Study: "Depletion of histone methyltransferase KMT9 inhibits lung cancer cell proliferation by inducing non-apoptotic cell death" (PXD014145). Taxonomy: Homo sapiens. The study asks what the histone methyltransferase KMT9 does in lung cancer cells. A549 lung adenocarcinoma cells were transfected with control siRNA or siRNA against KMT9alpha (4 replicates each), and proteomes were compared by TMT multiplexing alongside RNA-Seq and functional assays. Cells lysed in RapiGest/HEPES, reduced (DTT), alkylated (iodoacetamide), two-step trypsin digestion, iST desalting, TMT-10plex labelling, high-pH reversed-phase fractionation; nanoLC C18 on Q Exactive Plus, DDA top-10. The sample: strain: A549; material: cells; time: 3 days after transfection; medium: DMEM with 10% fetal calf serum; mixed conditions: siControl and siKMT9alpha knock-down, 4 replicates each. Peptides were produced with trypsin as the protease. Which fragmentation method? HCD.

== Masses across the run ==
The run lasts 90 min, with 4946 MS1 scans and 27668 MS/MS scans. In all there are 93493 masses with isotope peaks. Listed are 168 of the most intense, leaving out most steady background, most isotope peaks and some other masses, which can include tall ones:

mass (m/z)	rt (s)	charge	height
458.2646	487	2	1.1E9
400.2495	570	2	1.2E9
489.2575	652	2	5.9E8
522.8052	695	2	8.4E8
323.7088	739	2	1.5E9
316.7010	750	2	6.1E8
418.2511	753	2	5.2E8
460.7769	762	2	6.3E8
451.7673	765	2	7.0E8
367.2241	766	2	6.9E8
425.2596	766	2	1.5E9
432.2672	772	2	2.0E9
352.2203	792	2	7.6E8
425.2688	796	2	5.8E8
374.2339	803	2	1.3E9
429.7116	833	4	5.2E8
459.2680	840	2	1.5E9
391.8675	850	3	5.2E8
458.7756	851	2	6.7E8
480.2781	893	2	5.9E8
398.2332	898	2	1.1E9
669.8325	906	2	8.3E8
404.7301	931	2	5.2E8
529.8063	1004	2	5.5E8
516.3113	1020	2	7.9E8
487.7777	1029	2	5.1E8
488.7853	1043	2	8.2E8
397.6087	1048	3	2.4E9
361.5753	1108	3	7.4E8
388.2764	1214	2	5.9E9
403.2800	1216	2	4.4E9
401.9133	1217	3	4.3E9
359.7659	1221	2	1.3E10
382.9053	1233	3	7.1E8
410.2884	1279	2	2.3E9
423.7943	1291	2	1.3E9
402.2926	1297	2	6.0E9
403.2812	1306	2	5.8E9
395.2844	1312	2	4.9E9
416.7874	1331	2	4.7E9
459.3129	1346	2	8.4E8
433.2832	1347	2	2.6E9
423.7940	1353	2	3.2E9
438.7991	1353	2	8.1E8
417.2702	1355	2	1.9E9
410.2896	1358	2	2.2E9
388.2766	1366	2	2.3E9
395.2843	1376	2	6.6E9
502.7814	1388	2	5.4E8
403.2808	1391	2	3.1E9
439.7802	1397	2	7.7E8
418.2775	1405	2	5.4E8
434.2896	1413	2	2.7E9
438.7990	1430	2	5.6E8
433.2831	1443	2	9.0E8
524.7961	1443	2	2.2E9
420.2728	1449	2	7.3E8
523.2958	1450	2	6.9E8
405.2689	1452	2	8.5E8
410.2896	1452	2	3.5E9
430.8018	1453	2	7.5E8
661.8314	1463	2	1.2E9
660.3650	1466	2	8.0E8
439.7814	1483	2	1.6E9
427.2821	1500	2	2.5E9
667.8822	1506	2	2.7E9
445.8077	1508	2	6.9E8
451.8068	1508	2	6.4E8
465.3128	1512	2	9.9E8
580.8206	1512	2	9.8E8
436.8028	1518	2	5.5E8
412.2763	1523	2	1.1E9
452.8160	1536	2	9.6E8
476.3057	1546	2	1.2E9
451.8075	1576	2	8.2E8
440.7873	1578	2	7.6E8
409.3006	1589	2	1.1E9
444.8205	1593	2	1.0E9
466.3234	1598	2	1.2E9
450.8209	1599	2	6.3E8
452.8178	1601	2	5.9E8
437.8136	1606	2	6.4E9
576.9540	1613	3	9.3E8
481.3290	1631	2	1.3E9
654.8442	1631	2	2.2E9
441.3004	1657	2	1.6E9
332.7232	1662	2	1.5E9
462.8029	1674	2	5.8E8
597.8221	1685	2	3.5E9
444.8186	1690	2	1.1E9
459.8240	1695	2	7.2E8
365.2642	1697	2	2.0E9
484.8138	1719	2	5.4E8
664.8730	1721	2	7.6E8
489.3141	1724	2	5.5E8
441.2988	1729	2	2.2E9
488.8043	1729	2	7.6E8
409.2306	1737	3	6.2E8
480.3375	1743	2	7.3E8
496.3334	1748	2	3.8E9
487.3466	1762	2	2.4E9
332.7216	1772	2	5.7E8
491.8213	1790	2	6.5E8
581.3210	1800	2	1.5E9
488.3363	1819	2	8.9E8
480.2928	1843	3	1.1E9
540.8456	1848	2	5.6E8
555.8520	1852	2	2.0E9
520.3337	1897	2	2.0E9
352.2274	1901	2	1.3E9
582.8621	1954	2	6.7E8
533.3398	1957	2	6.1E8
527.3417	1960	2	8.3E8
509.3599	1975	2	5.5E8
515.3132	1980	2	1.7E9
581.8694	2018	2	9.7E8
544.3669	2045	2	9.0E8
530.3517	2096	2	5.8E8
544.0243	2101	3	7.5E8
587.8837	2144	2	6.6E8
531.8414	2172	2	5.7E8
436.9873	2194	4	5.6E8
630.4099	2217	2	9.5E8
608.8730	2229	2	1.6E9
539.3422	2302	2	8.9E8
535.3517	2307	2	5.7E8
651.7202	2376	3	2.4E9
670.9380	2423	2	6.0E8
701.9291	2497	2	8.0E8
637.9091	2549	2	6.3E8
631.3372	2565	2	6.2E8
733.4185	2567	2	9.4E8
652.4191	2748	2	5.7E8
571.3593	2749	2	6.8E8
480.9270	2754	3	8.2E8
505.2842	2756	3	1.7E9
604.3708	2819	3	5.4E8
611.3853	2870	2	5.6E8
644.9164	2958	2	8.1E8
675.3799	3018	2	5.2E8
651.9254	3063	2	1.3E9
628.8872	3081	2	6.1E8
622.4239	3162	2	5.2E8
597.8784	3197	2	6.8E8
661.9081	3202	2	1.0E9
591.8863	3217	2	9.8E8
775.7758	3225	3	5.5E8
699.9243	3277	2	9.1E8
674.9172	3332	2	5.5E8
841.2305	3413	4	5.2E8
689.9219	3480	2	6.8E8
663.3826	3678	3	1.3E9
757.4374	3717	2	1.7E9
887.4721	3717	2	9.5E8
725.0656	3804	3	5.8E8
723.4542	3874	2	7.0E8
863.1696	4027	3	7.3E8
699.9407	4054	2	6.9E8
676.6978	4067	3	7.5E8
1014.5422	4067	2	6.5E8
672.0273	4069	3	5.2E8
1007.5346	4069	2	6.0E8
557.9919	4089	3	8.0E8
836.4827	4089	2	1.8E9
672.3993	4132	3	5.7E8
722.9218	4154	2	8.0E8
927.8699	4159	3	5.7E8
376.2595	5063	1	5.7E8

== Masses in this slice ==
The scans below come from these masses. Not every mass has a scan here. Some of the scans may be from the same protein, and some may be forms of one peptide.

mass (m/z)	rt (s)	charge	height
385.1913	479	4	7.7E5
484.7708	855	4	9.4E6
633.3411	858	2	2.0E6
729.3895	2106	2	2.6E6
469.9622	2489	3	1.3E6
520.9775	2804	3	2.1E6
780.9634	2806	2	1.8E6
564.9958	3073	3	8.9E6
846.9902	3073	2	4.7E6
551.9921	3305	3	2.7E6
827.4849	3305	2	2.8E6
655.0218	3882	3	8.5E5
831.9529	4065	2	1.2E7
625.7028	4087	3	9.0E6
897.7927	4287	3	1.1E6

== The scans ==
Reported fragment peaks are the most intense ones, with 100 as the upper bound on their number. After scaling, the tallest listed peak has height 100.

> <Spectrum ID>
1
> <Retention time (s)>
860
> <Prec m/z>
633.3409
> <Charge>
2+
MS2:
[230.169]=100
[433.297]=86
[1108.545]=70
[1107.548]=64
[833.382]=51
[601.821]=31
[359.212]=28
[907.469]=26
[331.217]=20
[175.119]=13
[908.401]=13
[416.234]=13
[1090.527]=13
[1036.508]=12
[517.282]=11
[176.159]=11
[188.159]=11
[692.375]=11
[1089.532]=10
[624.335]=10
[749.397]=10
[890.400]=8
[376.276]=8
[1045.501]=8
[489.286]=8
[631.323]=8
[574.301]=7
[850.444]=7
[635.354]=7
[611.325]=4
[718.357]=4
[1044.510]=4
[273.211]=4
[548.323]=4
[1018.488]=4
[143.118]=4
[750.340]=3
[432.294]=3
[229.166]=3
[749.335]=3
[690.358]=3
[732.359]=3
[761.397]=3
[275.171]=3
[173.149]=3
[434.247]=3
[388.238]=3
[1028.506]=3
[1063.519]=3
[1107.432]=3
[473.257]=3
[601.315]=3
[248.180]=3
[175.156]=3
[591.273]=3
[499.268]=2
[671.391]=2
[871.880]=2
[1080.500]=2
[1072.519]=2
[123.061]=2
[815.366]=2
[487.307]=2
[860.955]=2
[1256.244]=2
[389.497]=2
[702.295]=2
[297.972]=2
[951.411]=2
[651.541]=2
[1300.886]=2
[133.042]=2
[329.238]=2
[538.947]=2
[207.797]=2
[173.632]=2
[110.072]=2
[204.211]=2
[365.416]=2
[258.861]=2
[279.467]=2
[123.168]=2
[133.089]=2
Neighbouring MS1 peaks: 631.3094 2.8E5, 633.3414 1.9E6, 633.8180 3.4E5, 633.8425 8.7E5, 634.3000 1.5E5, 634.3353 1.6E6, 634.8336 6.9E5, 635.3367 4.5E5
Labelled peaks: 230.169 (intact tag), 331.217 (a1), 359.212 (b1), 376.276 (y1), 388.238 (a2), 416.234 (b2), 433.297 (y2), 489.286 (a3), 499.268 (b3-H2O), 517.282 (b3), 548.323 (y3), 574.301 (b4), 624.335 (p-H2O++), 631.323 (b5), 635.354 (y4), 690.358 (a6), 692.375 (y5), 718.357 (b6), 749.397 (y6), 815.366 (b7-H2O), 833.382 (b7), 850.444 (y7), 890.400 (b8), 907.469 (y8)
Peptide call: [TMT6plex]-EGTGGSN[Deamidated]GK[TMT6plex] (prob. 99%)
Protein: ATP-dependent RNA helicase DDX42 (DDX42, Q86XP3)

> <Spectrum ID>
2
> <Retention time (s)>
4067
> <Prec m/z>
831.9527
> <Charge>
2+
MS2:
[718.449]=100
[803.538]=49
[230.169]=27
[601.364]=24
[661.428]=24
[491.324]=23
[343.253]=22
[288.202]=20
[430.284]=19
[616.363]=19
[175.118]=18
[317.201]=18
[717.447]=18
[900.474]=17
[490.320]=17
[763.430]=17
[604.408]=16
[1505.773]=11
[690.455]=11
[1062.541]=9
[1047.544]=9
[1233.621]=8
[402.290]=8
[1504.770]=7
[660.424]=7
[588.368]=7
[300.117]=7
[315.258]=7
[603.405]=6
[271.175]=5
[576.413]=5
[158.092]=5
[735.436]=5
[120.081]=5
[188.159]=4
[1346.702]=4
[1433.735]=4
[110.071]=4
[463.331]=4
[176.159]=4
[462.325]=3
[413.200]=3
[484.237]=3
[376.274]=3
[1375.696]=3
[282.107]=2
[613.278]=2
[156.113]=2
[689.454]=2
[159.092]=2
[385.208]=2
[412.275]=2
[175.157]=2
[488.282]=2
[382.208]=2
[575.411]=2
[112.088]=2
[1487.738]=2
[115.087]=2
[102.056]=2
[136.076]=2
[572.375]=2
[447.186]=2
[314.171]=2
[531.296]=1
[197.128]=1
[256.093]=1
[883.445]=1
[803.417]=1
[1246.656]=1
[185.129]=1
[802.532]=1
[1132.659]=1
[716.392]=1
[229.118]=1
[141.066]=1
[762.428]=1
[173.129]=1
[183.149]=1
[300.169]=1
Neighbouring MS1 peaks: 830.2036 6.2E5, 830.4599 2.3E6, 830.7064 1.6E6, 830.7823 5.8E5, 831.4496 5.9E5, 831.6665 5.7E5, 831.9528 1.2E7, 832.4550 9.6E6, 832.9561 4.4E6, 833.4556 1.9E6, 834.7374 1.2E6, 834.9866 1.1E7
Labelled peaks: 102.056 (immonium E), 112.088 (immonium R-NH3), 120.081 (immonium F), 158.092 (y1-NH3), 159.092 (immonium W), 175.118 (y1), 230.169 (intact tag), 271.175 (y2-NH3), 282.107 (internal PSD-H2O), 288.202 (y2), 300.117 (internal PSD), 314.171 (internal LAE), 317.201 (b1), 402.290 (a2), 412.275 (b2-H2O), 413.200 (internal PSDL), 430.284 (b2), 447.186 (internal FPSD), 484.237 (internal PSDLA), 488.282 (y4), 588.368 (a3), 601.364 (y5), 613.278 (internal PSDLAE), 616.363 (b3), 716.392 (y6), 735.436 (a4), 763.430 (b4), 803.417 (y7), 883.445 (y8-NH3), 900.474 (y8), 1047.544 (y9), 1062.541 (b7), 1233.621 (y10), 1246.656 (b9), 1346.702 (y11), 1375.696 (b10)
Peptide call: [TMT6plex]-SLWFPSDLAELR (prob. 99%)
Protein: Transmembrane protein 41A (TMEM41A, Q96HV5)

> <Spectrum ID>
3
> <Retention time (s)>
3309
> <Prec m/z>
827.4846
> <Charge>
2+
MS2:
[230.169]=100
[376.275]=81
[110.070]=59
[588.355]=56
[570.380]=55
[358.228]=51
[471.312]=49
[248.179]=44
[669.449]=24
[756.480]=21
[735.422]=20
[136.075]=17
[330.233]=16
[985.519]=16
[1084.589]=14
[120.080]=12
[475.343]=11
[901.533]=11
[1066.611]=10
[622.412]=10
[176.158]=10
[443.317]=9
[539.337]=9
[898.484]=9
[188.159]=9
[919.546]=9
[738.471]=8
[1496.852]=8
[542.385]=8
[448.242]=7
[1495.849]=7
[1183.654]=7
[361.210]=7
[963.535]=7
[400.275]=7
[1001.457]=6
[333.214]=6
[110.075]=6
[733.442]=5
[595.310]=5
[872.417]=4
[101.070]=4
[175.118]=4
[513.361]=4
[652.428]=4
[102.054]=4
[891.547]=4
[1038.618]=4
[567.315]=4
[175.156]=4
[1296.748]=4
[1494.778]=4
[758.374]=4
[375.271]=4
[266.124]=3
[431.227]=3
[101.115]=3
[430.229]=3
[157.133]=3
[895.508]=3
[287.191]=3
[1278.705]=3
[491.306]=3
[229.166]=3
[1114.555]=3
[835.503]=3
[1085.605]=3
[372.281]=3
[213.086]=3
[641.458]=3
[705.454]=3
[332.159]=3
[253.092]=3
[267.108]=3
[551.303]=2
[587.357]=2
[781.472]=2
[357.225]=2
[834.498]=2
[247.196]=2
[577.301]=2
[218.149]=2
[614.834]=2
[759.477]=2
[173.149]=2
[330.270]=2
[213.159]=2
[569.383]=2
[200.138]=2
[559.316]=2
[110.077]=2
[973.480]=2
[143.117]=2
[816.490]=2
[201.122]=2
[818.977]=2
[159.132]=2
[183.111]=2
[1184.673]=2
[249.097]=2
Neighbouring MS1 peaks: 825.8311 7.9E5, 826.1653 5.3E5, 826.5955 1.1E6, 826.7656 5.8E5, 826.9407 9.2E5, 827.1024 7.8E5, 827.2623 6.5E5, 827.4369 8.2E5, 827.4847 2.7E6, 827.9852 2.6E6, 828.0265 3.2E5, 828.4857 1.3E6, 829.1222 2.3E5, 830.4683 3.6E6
Labelled peaks: 101.070 (immonium Q), 120.080 (immonium F), 136.075 (immonium Y), 213.086 (internal PD), 213.159 (internal LV), 230.169 (intact tag), 330.233 (a1), 358.228 (b1), 376.275 (y1), 443.317 (a2), 471.312 (b2), 491.306 (y2), 542.385 (a3), 570.380 (b3), 588.355 (y3), 641.458 (a4), 652.428 (b4-NH3), 669.449 (b4), 735.422 (y4), 738.471 (b5-H2O), 756.480 (b5), 818.977 (p-NH3++), 891.547 (a6), 898.484 (y5), 901.533 (b6-H2O), 919.546 (b6), 985.519 (y6), 1038.618 (a7), 1066.611 (b7), 1084.589 (y7), 1183.654 (y8), 1296.748 (y9)
Peptide call: [TMT6plex]-QLVVSYFPDK[TMT6plex] (prob. 99%)
Protein: Transmembrane protein 41A (TMEM41A, Q96HV5)

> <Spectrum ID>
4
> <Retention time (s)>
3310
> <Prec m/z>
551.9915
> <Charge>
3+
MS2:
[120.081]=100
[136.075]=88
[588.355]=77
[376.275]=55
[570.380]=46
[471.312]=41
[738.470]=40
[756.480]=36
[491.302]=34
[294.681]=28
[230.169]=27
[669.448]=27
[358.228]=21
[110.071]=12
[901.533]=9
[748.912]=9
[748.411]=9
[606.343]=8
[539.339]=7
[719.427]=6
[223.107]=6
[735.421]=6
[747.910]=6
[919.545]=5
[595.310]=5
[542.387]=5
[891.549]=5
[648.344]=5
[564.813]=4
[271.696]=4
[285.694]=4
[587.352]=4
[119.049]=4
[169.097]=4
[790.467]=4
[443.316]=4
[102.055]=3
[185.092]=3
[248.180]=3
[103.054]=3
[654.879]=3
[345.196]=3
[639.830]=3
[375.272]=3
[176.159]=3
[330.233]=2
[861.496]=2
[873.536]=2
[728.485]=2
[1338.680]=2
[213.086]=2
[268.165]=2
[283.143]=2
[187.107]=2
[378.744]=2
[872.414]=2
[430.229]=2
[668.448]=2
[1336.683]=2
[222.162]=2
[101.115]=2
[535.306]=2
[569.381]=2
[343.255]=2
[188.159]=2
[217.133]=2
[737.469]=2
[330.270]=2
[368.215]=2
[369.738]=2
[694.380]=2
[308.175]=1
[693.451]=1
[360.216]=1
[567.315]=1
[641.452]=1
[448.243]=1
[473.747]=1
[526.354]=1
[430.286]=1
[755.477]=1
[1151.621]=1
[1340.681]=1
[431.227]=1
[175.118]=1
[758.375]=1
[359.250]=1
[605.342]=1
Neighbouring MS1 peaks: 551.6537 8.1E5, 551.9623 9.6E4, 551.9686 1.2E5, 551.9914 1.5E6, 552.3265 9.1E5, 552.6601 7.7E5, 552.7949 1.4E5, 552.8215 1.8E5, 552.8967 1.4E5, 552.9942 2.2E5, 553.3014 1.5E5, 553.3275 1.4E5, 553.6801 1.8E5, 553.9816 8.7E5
Same neutral mass as scan 3, at another charge and at about the same time. The peaks in common include scan 3's b3, b4, b5, b6, y1, y2, y3 and y4.
Labelled peaks: 120.081 (immonium F), 136.075 (immonium Y), 169.097 (internal VS-H2O), 185.092 (internal PD-CO), 187.107 (internal VS), 213.086 (internal PD), 230.169 (intact tag), 294.681 (y3++), 330.233 (a1), 358.228 (b1), 359.250 (y1-NH3), 368.215 (y4++), 376.275 (y1), 443.316 (a2), 471.312 (b2), 491.302 (y2), 542.387 (a3), 570.380 (b3), 588.355 (y3), 641.452 (a4), 669.448 (b4), 728.485 (a5), 735.421 (y4), 738.470 (b5-H2O), 756.480 (b5), 891.549 (a6), 901.533 (b6-H2O), 919.545 (b6)
Peptide call: [TMT6plex]-QLVVSYFPDK[TMT6plex] (prob. 99%)
Protein: Transmembrane protein 41A (TMEM41A, Q96HV5)

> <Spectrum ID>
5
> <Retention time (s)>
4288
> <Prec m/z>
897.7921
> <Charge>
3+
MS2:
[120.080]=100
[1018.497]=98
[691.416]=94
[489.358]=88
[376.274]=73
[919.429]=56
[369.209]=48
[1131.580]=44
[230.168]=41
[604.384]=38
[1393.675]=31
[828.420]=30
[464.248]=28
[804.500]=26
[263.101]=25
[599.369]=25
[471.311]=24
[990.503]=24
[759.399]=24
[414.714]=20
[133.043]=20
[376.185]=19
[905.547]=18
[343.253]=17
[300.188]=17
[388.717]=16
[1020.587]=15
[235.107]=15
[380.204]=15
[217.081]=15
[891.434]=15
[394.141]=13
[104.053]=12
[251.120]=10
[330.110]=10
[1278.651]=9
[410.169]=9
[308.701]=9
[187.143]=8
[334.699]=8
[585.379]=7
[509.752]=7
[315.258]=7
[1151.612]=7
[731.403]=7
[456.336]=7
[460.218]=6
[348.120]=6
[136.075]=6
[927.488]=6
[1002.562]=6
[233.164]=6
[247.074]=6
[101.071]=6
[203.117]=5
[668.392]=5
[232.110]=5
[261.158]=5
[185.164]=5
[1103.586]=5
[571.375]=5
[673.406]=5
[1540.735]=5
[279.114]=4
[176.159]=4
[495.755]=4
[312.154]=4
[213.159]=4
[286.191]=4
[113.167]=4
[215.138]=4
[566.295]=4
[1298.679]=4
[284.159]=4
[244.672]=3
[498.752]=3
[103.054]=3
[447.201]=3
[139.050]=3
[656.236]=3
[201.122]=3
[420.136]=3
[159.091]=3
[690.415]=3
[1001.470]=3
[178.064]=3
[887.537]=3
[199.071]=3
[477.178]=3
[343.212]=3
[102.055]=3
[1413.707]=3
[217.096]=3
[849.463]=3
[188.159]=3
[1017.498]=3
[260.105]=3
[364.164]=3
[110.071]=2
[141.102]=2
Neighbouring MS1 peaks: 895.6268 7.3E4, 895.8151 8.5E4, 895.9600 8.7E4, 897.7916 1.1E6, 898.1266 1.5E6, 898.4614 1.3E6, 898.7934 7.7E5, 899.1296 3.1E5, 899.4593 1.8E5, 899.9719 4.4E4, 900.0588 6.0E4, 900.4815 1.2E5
Labelled peaks: 101.071 (immonium Q), 104.053 (immonium M), 120.080 (immonium F), 133.043 (immonium C(cam)), 185.164 (internal VI-CO), 187.143 (internal TL-CO), 199.071 (internal DT-H2O), 201.122 (internal LS), 213.159 (internal VI), 215.138 (internal TL), 217.081 (internal DT), 230.168 (intact tag), 232.110 (internal C[Carbamidomethyl]V-CO), 233.164 (internal IF-CO), 235.107 (internal FD-CO), 247.074 (internal MD), 251.120 (internal FM-CO), 260.105 (internal C[Carbamidomethyl]V), 261.158 (internal IF), 263.101 (internal FD), 279.114 (internal FM), 315.258 (a1), 330.110 (internal MDT-H2O), 343.253 (b1), 348.120 (internal MDT), 376.185 (internal IFD), 376.274 (y1), 394.141 (internal DFM), 410.169 (internal FDF), 420.136 (internal C[Carbamidomethyl]C[Carbamidomethyl]V), 471.311 (b2), 489.358 (y2), 571.375 (a3), 599.369 (b3), 604.384 (y3), 673.406 (y4-H2O), 691.416 (y4), 731.403 (a4), 759.399 (b4), 804.500 (y5), 828.420 (y12-H2O++), 887.537 (y6-H2O), 891.434 (a5), 905.547 (y6), 919.429 (b5), 990.503 (a6), 1001.470 (b6-NH3), 1002.562 (y7-H2O), 1018.497 (b6), 1103.586 (a7), 1131.580 (b7), 1151.612 (y8), 1278.651 (b8), 1298.679 (y9), 1393.675 (b9), 1413.707 (y10), 1540.735 (b10)
Peptide call: [TMT6plex]-LQQC[Carbamidomethyl]C[Carbamidomethyl]VIFDFMDTLSDLK[TMT6plex] (prob. 99%)
Protein: Serine/threonine-protein phosphatase 2A 56 kDa regulatory subunit epsilon isoform (PPP2R5E, Q16537)

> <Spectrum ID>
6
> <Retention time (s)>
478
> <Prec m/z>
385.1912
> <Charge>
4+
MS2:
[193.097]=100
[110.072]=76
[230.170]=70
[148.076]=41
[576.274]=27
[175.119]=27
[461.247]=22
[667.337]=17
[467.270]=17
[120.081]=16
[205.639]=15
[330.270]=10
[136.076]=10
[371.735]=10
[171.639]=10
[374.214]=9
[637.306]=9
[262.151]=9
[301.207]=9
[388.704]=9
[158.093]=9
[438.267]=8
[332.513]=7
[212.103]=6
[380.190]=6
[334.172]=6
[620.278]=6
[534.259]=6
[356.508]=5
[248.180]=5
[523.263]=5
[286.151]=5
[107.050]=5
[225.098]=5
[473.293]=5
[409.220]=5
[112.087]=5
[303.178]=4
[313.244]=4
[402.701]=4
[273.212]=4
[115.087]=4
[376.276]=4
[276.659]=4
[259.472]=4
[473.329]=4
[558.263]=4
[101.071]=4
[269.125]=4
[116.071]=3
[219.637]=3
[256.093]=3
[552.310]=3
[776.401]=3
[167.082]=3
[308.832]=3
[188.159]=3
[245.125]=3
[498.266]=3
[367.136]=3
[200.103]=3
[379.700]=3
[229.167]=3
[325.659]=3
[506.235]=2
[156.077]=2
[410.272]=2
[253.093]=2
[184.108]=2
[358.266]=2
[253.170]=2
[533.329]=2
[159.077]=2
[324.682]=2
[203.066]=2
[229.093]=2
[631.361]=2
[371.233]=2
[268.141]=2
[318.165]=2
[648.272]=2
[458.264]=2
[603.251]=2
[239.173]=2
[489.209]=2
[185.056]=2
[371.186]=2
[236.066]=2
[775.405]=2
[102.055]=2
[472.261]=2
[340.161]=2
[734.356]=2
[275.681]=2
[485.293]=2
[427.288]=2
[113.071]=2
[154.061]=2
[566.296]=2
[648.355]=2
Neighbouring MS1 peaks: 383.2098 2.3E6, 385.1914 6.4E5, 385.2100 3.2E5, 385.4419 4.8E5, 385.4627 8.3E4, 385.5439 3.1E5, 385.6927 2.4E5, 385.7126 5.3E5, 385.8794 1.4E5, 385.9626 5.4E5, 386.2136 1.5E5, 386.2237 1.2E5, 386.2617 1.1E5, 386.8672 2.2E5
Labelled peaks: 110.072 (immonium H), 112.087 (immonium R-NH3), 120.081 (immonium F), 158.093 (y1-NH3), 175.119 (y1), 219.637 (b2++), 230.170 (intact tag), 245.125 (y2-NH3), 262.151 (y2), 273.212 (a1), 276.659 (b3++), 301.207 (b1), 325.659 (b4-NH3++), 334.172 (b4++), 367.136 (internal HND), 402.701 (b5++), 409.220 (y3), 410.272 (a2), 438.267 (b2), 506.235 (y4-NH3), 523.263 (y4), 552.310 (b3), 620.278 (y5-NH3), 637.306 (y5), 667.337 (b4), 734.356 (y6)
Peptide call: [TMT6plex]-AHNDHPNNFSR (prob. 99%)
Protein: Zinc finger SWIM domain-containing protein 8 (ZSWIM8, A7E2V4)

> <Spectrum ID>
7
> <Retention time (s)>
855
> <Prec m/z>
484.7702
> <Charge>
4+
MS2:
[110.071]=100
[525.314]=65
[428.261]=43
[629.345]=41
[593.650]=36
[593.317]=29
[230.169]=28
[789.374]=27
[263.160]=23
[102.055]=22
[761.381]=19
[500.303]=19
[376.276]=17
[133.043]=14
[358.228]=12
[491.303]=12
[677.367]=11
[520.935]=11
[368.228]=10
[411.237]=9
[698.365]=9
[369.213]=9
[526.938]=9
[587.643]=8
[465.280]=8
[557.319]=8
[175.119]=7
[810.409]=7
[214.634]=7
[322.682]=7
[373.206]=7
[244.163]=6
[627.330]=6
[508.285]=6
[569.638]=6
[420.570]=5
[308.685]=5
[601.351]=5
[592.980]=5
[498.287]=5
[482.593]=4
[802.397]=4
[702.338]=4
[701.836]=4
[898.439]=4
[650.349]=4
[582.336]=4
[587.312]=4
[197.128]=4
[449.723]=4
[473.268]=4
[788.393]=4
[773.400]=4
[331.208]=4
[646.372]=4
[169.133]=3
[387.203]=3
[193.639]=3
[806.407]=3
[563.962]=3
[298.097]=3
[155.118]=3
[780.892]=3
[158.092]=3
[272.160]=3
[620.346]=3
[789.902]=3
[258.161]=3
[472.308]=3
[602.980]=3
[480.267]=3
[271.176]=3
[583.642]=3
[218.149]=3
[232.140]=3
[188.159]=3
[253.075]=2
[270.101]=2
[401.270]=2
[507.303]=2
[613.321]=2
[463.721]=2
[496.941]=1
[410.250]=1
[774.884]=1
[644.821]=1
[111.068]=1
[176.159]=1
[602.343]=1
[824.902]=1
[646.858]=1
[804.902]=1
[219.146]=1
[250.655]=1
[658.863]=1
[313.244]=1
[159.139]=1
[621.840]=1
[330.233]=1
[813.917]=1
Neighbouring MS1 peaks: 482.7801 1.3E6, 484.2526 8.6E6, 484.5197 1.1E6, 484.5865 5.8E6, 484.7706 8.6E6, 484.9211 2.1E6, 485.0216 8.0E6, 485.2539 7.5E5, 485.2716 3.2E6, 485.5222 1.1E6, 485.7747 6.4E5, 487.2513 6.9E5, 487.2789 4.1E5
Labelled peaks: 102.055 (immonium E), 193.639 (b1++), 230.169 (intact tag), 258.161 (b2++), 322.682 (b3++), 376.276 (y1), 387.203 (b4++), 420.570 (b6+++), 480.267 (p-H2O++++), 482.593 (b8+++), 491.303 (y2), 498.287 (b2-NH3), 520.935 (b9+++), 557.319 (b5-NH3++), 582.336 (y6++), 620.346 (y3), 621.840 (b6-NH3++), 627.330 (b3-NH3), 646.858 (y7++), 650.349 (b7-NH3++), 658.863 (b7++), 677.367 (y4), 773.400 (b4), 780.892 (b9++), 788.393 (y5-H2O), 806.407 (y5)
Peptide call: [TMT6plex]-REEEK[TMT6plex]EGEDK[TMT6plex] (prob. 99%)
Protein: Protein phosphatase 1 regulatory subunit 12A (PPP1R12A, O14974)

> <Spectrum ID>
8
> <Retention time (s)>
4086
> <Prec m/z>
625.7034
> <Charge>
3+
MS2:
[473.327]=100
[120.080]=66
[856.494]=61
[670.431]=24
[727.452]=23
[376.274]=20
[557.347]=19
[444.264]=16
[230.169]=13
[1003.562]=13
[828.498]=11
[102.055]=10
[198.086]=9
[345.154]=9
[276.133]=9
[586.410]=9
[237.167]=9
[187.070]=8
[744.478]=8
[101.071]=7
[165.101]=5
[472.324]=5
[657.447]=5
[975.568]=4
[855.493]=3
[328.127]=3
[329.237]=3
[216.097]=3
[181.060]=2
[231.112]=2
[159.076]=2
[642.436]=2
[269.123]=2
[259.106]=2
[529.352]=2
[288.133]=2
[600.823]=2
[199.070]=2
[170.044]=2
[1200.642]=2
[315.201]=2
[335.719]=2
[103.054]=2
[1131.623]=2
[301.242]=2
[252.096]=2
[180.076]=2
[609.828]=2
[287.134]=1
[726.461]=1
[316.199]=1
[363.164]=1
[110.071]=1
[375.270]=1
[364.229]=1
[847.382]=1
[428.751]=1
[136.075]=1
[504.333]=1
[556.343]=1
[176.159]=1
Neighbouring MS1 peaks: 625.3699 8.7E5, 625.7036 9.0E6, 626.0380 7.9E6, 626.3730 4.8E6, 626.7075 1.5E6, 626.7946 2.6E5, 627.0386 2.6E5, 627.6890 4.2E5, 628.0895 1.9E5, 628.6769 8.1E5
Labelled peaks: 101.071 (immonium Q), 102.055 (immonium E), 120.080 (immonium F), 159.076 (internal SA), 187.070 (internal GE), 198.086 (internal QS-H2O), 216.097 (internal QS), 230.169 (intact tag), 237.167 (y2++), 269.123 (internal QSA-H2O), 276.133 (internal FQ), 287.134 (internal QSA), 301.242 (a1), 329.237 (b1), 345.154 (internal FQS-H2O), 363.164 (internal FQS), 364.229 (y5-NH3++), 376.274 (y1), 444.264 (b2), 473.327 (y2), 529.352 (a3), 557.347 (b3), 586.410 (y3), 642.436 (a4), 657.447 (y4), 670.431 (b4), 726.461 (y5-H2O), 727.452 (b5), 744.478 (y5), 828.498 (a6), 856.494 (b6), 975.568 (a7), 1003.562 (b7), 1131.623 (b8), 1200.642 (b9-H2O)
Peptide call: [TMT6plex]-VDLLGEFQSALPK[TMT6plex] (prob. 99%)
Protein: Interferon-stimulated 20 kDa exonuclease-like 2 (ISG20L2, Q9H9L3)

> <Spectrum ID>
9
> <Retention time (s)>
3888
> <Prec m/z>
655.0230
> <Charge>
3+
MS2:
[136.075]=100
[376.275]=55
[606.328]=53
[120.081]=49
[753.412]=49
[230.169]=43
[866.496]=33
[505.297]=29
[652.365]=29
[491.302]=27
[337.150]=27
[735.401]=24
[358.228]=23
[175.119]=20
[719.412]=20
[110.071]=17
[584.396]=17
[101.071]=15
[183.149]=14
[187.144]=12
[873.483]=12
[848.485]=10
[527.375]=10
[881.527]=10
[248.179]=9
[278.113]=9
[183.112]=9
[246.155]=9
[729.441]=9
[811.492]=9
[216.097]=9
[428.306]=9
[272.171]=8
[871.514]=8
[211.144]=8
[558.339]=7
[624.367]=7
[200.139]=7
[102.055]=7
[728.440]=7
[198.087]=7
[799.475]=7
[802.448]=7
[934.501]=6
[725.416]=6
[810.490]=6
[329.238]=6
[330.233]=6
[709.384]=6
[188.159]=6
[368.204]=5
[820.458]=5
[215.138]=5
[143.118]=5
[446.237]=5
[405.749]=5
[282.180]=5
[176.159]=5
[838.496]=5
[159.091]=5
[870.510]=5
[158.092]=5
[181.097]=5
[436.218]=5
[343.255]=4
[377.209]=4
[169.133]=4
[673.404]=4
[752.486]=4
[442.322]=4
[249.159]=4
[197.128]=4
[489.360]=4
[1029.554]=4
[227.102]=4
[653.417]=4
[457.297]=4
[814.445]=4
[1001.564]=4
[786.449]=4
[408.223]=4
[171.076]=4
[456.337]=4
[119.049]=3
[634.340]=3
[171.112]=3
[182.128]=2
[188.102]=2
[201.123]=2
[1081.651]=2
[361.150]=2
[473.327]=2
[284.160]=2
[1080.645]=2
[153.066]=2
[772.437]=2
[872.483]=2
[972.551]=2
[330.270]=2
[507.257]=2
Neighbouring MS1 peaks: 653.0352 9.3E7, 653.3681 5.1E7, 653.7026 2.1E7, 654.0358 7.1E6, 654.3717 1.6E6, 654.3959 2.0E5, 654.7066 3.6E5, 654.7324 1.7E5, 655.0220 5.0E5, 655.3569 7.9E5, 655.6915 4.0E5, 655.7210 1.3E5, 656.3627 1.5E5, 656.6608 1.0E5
Labelled peaks: 101.071 (immonium Q), 120.081 (immonium F), 136.075 (immonium Y), 187.144 (internal TL-CO), 188.102 (internal NT-CO), 197.128 (internal TL-H2O), 198.087 (internal NT-H2O), 215.138 (internal TL), 216.097 (internal NT), 230.169 (intact tag), 246.155 (y2++), 278.113 (internal YN), 330.233 (a1), 358.228 (b1), 376.275 (y1), 491.302 (y2), 505.297 (b2), 606.328 (y3), 624.367 (a3), 652.365 (b3), 719.412 (y4), 725.416 (a4), 735.401 (b4-H2O), 753.412 (b4), 802.448 (y5-H2O), 820.458 (y5), 838.496 (a5), 848.485 (b5-H2O), 866.496 (b5), 934.501 (y6), 1001.564 (a6), 1029.554 (b6)
Peptide call: [TMT6plex]-QFFTLYNTLDDK[TMT6plex] (prob. 99%)
Protein: Coiled-coil domain-containing protein 93 (CCDC93, Q567U6)

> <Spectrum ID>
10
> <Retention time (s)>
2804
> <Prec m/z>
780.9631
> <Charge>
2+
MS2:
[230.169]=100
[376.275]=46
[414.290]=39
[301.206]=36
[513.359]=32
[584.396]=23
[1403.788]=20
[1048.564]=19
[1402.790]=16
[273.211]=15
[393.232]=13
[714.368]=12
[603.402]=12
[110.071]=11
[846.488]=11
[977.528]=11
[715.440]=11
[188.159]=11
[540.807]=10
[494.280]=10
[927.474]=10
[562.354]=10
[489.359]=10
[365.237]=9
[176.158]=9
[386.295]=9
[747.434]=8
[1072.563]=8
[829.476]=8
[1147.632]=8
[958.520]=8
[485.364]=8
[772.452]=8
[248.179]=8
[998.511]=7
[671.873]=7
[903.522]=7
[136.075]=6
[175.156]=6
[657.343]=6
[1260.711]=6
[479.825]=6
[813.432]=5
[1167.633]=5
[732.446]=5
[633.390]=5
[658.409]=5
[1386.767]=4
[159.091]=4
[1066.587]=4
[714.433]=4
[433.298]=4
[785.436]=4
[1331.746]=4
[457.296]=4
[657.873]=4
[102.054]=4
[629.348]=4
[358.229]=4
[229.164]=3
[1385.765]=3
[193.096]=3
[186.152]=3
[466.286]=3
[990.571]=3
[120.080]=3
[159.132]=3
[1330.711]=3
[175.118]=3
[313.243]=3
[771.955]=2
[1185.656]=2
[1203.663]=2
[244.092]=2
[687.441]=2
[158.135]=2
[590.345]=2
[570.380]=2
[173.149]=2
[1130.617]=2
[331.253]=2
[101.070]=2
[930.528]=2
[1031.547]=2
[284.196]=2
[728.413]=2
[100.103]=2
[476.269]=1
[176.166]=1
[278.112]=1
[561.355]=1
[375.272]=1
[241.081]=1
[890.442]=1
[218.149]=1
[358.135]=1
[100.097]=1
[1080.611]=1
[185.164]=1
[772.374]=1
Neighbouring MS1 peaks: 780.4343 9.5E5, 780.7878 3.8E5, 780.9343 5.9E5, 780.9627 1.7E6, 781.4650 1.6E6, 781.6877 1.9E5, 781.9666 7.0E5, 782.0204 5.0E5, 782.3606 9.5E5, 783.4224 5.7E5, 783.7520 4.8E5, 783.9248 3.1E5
Labelled peaks: 102.054 (immonium E), 230.169 (intact tag), 244.092 (internal NE), 273.211 (a1), 284.196 (internal LVA), 301.206 (b1), 358.135 (internal NEN), 376.275 (y1), 386.295 (a2), 414.290 (b2), 485.364 (a3), 489.359 (y2), 513.359 (b3), 584.396 (b4), 603.402 (y3), 687.441 (a5), 714.433 (y4-H2O), 715.440 (b5), 732.446 (y4), 771.955 (p-H2O++), 772.452 (p-NH3++), 829.476 (b6), 846.488 (y5), 930.528 (a7), 958.520 (b7), 977.528 (y6), 1031.547 (y7-NH3), 1048.564 (y7), 1072.563 (b8), 1147.632 (y8), 1167.633 (b9-H2O), 1185.656 (b9), 1260.711 (y9)
Peptide call: [TMT6plex]-ALVAMNENLK[TMT6plex] (prob. 99%)
Protein: Coiled-coil domain-containing protein 93 (CCDC93, Q567U6)

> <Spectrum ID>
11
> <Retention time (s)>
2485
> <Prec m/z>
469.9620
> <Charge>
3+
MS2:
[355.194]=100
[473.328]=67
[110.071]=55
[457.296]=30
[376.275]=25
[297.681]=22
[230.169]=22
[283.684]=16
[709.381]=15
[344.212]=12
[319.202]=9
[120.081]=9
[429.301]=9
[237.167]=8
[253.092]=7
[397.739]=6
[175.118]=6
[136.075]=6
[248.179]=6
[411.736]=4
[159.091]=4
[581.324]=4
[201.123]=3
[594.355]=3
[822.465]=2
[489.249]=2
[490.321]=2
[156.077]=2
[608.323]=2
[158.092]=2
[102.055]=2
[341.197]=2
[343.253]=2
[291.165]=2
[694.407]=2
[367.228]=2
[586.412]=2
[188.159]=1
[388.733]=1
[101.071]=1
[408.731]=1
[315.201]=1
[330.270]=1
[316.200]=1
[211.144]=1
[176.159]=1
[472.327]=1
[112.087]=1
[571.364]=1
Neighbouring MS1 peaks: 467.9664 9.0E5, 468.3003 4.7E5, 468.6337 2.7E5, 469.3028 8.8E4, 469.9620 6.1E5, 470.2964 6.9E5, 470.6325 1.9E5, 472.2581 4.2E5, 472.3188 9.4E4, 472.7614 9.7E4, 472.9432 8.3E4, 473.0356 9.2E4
Labelled peaks: 110.071 (immonium H), 211.144 (internal IP), 230.169 (intact tag), 237.167 (y2++), 253.092 (internal HD), 297.681 (b3++), 344.212 (b1), 355.194 (b4++), 376.275 (y1), 411.736 (b5++), 429.301 (a2), 457.296 (b2), 473.328 (y2), 586.412 (y3), 594.355 (b3), 709.381 (b4), 822.465 (b5)
Peptide call: [TMT6plex]-NIHDLIPK[TMT6plex] (prob. 99%)
Protein: DIS3-like exonuclease 1 (DIS3L, Q8TF46)

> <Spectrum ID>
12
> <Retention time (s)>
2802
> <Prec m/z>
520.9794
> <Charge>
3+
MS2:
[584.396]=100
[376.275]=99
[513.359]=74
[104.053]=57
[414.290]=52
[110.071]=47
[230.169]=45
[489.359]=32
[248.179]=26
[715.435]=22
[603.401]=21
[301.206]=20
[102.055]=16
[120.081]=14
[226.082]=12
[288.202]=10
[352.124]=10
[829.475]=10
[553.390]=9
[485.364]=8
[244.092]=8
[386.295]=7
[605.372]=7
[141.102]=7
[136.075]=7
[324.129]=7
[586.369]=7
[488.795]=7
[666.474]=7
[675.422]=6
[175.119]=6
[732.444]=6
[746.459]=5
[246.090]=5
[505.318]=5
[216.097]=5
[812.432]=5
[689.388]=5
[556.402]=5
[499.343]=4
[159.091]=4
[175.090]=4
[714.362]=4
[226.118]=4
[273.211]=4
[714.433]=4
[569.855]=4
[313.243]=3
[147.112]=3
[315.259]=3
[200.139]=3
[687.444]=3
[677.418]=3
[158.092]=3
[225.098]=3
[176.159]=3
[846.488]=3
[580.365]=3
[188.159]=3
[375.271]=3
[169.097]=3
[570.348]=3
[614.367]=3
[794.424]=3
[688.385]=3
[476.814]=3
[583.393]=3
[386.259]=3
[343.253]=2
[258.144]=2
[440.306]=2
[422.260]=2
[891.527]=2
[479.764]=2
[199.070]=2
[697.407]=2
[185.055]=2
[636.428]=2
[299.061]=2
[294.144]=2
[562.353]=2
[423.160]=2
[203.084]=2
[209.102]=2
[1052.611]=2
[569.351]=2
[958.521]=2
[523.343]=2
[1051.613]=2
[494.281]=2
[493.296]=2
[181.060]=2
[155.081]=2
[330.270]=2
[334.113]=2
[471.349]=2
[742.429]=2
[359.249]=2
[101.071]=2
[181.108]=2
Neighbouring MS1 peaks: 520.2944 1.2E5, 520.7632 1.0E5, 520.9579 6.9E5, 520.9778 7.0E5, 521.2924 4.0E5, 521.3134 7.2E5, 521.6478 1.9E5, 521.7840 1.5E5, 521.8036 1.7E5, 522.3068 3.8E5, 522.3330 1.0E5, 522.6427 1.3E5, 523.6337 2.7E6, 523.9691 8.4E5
Same neutral mass as scan 10, in a different charge state and at about the same time. Shared peaks include that scan's b5, b6, b7, y1, y2, y3, y4 and y5.
Labelled peaks: 102.055 (immonium E), 104.053 (immonium M), 175.090 (internal AM-CO), 203.084 (internal AM), 216.097 (internal NE-CO), 226.082 (internal NE-H2O), 230.169 (intact tag), 244.092 (internal NE), 246.090 (internal MN), 273.211 (a1), 301.206 (b1), 359.249 (y1-NH3), 376.275 (y1), 386.295 (a2), 414.290 (b2), 471.349 (y2-H2O), 485.364 (a3), 489.359 (y2), 513.359 (b3), 556.402 (a4), 584.396 (b4), 586.369 (y3-NH3), 603.401 (y3), 687.444 (a5), 714.433 (y4-H2O), 715.435 (b5), 732.444 (y4), 829.475 (b6), 846.488 (y5), 958.521 (b7)
Peptide call: [TMT6plex]-ALVAMNENLK[TMT6plex] (prob. 99%)
Protein: Coiled-coil domain-containing protein 93 (CCDC93, Q567U6)

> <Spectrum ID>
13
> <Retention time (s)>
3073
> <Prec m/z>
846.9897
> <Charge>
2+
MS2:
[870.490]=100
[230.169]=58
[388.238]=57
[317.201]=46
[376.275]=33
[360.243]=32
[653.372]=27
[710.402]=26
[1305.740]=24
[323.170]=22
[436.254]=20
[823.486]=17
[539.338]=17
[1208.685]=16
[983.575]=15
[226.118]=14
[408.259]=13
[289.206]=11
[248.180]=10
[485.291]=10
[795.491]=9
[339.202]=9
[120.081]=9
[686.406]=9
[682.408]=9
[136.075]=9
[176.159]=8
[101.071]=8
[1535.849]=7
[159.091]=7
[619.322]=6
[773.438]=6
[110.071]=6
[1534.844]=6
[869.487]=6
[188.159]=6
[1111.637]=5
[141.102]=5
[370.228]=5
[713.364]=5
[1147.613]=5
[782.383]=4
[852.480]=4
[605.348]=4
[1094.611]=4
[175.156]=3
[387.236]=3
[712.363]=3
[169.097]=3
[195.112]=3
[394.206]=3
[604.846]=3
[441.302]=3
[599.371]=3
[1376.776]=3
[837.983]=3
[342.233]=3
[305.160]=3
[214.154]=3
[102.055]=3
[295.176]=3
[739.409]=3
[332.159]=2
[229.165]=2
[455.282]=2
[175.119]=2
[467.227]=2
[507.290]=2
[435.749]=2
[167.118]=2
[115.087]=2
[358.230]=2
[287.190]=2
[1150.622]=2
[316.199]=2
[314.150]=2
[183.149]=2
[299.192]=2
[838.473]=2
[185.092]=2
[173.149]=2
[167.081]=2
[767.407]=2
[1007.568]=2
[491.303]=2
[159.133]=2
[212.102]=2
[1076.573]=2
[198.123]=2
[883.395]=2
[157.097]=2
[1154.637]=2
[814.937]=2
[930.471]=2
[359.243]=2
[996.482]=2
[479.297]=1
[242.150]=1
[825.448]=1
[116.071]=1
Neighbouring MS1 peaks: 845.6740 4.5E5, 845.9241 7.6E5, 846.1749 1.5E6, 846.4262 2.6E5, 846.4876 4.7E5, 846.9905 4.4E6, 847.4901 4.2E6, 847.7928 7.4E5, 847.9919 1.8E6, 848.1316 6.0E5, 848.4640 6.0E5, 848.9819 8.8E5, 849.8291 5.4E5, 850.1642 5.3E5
Labelled peaks: 101.071 (immonium Q), 120.081 (immonium F), 136.075 (immonium Y), 141.102 (internal AP-CO), 157.097 (internal PS-CO), 167.081 (internal PS-H2O), 167.118 (internal PP-CO), 169.097 (internal AP), 185.092 (internal PS), 195.112 (internal PP), 198.123 (internal PQ-CO), 214.154 (internal QL-CO), 226.118 (internal PQ), 230.169 (intact tag), 242.150 (internal QL), 289.206 (a1), 314.150 (internal PSF-H2O), 317.201 (b1), 323.170 (internal PPQ), 332.159 (internal PSF), 339.202 (internal PQL), 360.243 (a2), 370.228 (b2-H2O), 376.275 (y1), 388.238 (b2), 394.206 (internal APPQ), 435.749 (y5++), 436.254 (internal PPQL), 485.291 (b3), 539.338 (y2), 604.846 (y8++), 605.348 (y8++ iso1), 653.372 (y9++), 682.408 (a5), 686.406 (y3), 710.402 (b5), 773.438 (y4), 795.491 (a6), 823.486 (b6), 837.983 (p-H2O++), 838.473 (p-NH3++), 852.480 (y5-H2O), 870.490 (y5), 983.575 (y6), 1007.568 (b8), 1094.611 (y7-NH3), 1111.637 (y7), 1154.637 (b9), 1208.685 (y8), 1305.740 (y9), 1376.776 (y10)
Peptide call: [TMT6plex]-SAPPQLPSFYK[TMT6plex] (prob. 99%)
Protein: ATP-dependent RNA helicase DDX42 (DDX42, Q86XP3)

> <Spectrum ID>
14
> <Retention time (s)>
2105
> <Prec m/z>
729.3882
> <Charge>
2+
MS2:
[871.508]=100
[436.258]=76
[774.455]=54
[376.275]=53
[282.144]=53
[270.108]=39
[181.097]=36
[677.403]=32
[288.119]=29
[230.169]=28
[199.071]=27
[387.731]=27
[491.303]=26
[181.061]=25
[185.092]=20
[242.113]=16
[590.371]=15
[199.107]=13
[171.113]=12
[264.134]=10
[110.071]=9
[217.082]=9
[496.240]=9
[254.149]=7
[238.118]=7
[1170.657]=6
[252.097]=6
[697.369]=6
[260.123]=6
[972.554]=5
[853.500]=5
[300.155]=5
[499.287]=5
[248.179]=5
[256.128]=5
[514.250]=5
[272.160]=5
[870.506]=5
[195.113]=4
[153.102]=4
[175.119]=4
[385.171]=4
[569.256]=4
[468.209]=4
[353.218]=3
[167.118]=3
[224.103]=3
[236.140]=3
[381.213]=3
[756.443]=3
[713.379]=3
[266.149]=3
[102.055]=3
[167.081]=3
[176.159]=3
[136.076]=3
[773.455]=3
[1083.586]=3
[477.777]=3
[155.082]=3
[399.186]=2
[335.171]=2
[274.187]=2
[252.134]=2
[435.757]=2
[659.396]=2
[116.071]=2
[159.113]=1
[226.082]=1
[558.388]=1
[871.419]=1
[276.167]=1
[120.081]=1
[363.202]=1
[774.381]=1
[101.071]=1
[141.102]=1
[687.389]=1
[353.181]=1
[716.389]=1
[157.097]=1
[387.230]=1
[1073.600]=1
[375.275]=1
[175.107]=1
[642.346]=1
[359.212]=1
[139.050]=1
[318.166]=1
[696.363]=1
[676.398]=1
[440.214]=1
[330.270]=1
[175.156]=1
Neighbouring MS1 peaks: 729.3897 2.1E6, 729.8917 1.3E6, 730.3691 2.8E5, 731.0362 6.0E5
Labelled peaks: 102.055 (a1), 157.097 (internal PS-CO), 167.081 (internal PS-H2O), 167.118 (internal PP-CO), 171.113 (internal PT-CO), 181.097 (internal PT-H2O), 185.092 (internal PS), 195.113 (internal PP), 199.071 (b2-H2O), 199.107 (internal PT), 217.082 (b2), 230.169 (intact tag), 238.118 (internal SAP-H2O), 256.128 (internal SAP), 260.123 (a3), 264.134 (internal PPS-H2O), 270.108 (b3-H2O), 282.144 (internal PPS), 288.119 (b3), 300.155 (internal PTT), 376.275 (y1), 381.213 (internal PPSV), 385.171 (b4), 399.186 (internal PSVD), 436.258 (y6++), 468.209 (b5-H2O), 477.777 (y7-H2O++), 491.303 (y2), 496.240 (internal PPSVD), 569.256 (b6-H2O), 590.371 (y3), 659.396 (y4-H2O), 677.403 (y4), 756.443 (y5-H2O), 774.455 (y5), 853.500 (y6-H2O), 871.508 (y6), 972.554 (y7), 1073.600 (y8), 1170.657 (y9)
Peptide call: [Acetyl]-SSAPTTPPSVDK[TMT6plex] (prob. 99%)
Protein: Serine/threonine-protein phosphatase 2A 56 kDa regulatory subunit epsilon isoform (PPP2R5E, Q16537)

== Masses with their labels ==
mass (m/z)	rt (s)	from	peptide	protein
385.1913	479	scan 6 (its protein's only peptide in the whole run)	[TMT6plex]-AHNDHPNNFSR	ZSWIM8 (rests on one peptide)
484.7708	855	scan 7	[TMT6plex]-REEEK[TMT6plex]EGEDK[TMT6plex]	PPP1R12A
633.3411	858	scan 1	[TMT6plex]-EGTGGSN[Deamidated]GK[TMT6plex]	DDX42
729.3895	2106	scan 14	[Acetyl]-SSAPTTPPSVDK[TMT6plex]	PPP2R5E
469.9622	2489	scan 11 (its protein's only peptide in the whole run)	[TMT6plex]-NIHDLIPK[TMT6plex]	DIS3L (rests on one peptide)
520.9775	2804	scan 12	[TMT6plex]-ALVAMNENLK[TMT6plex]	CCDC93
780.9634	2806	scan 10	[TMT6plex]-ALVAMNENLK[TMT6plex]	CCDC93
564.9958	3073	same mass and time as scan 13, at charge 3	[TMT6plex]-SAPPQLPSFYK[TMT6plex]	DDX42
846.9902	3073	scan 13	[TMT6plex]-SAPPQLPSFYK[TMT6plex]	DDX42
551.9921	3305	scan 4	[TMT6plex]-QLVVSYFPDK[TMT6plex]	TMEM41A
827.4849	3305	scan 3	[TMT6plex]-QLVVSYFPDK[TMT6plex]	TMEM41A
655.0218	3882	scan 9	[TMT6plex]-QFFTLYNTLDDK[TMT6plex]	CCDC93
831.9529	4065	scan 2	[TMT6plex]-SLWFPSDLAELR	TMEM41A
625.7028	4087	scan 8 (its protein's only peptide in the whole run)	[TMT6plex]-VDLLGEFQSALPK[TMT6plex]	ISG20L2 (rests on one peptide)
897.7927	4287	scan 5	[TMT6plex]-LQQC[Carbamidomethyl]C[Carbamidomethyl]VIFDFMDTLSDLK[TMT6plex]	PPP2R5E

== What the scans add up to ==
- Scans 1 and 13: 2 peptides of ATP-dependent RNA helicase DDX42 (DDX42, Q86XP3). These scans cover residues 51-61 and 798-806 of its 938 residues.
- Scans 2, 3 and 4: 2 peptides of Transmembrane protein 41A (TMEM41A, Q96HV5). These scans cover residues 41-52 and 129-138 of its 264 residues.
- Scans 5 and 14: 2 peptides of Serine/threonine-protein phosphatase 2A 56 kDa regulatory subunit epsilon isoform (PPP2R5E, Q16537). These scans cover residues 2-13 and 67-84 of its 467 residues.
- Scans 9, 10 and 12: 2 peptides of Coiled-coil domain-containing protein 93 (CCDC93, Q567U6). These scans cover residues 388-397 and 517-528 of its 631 residues.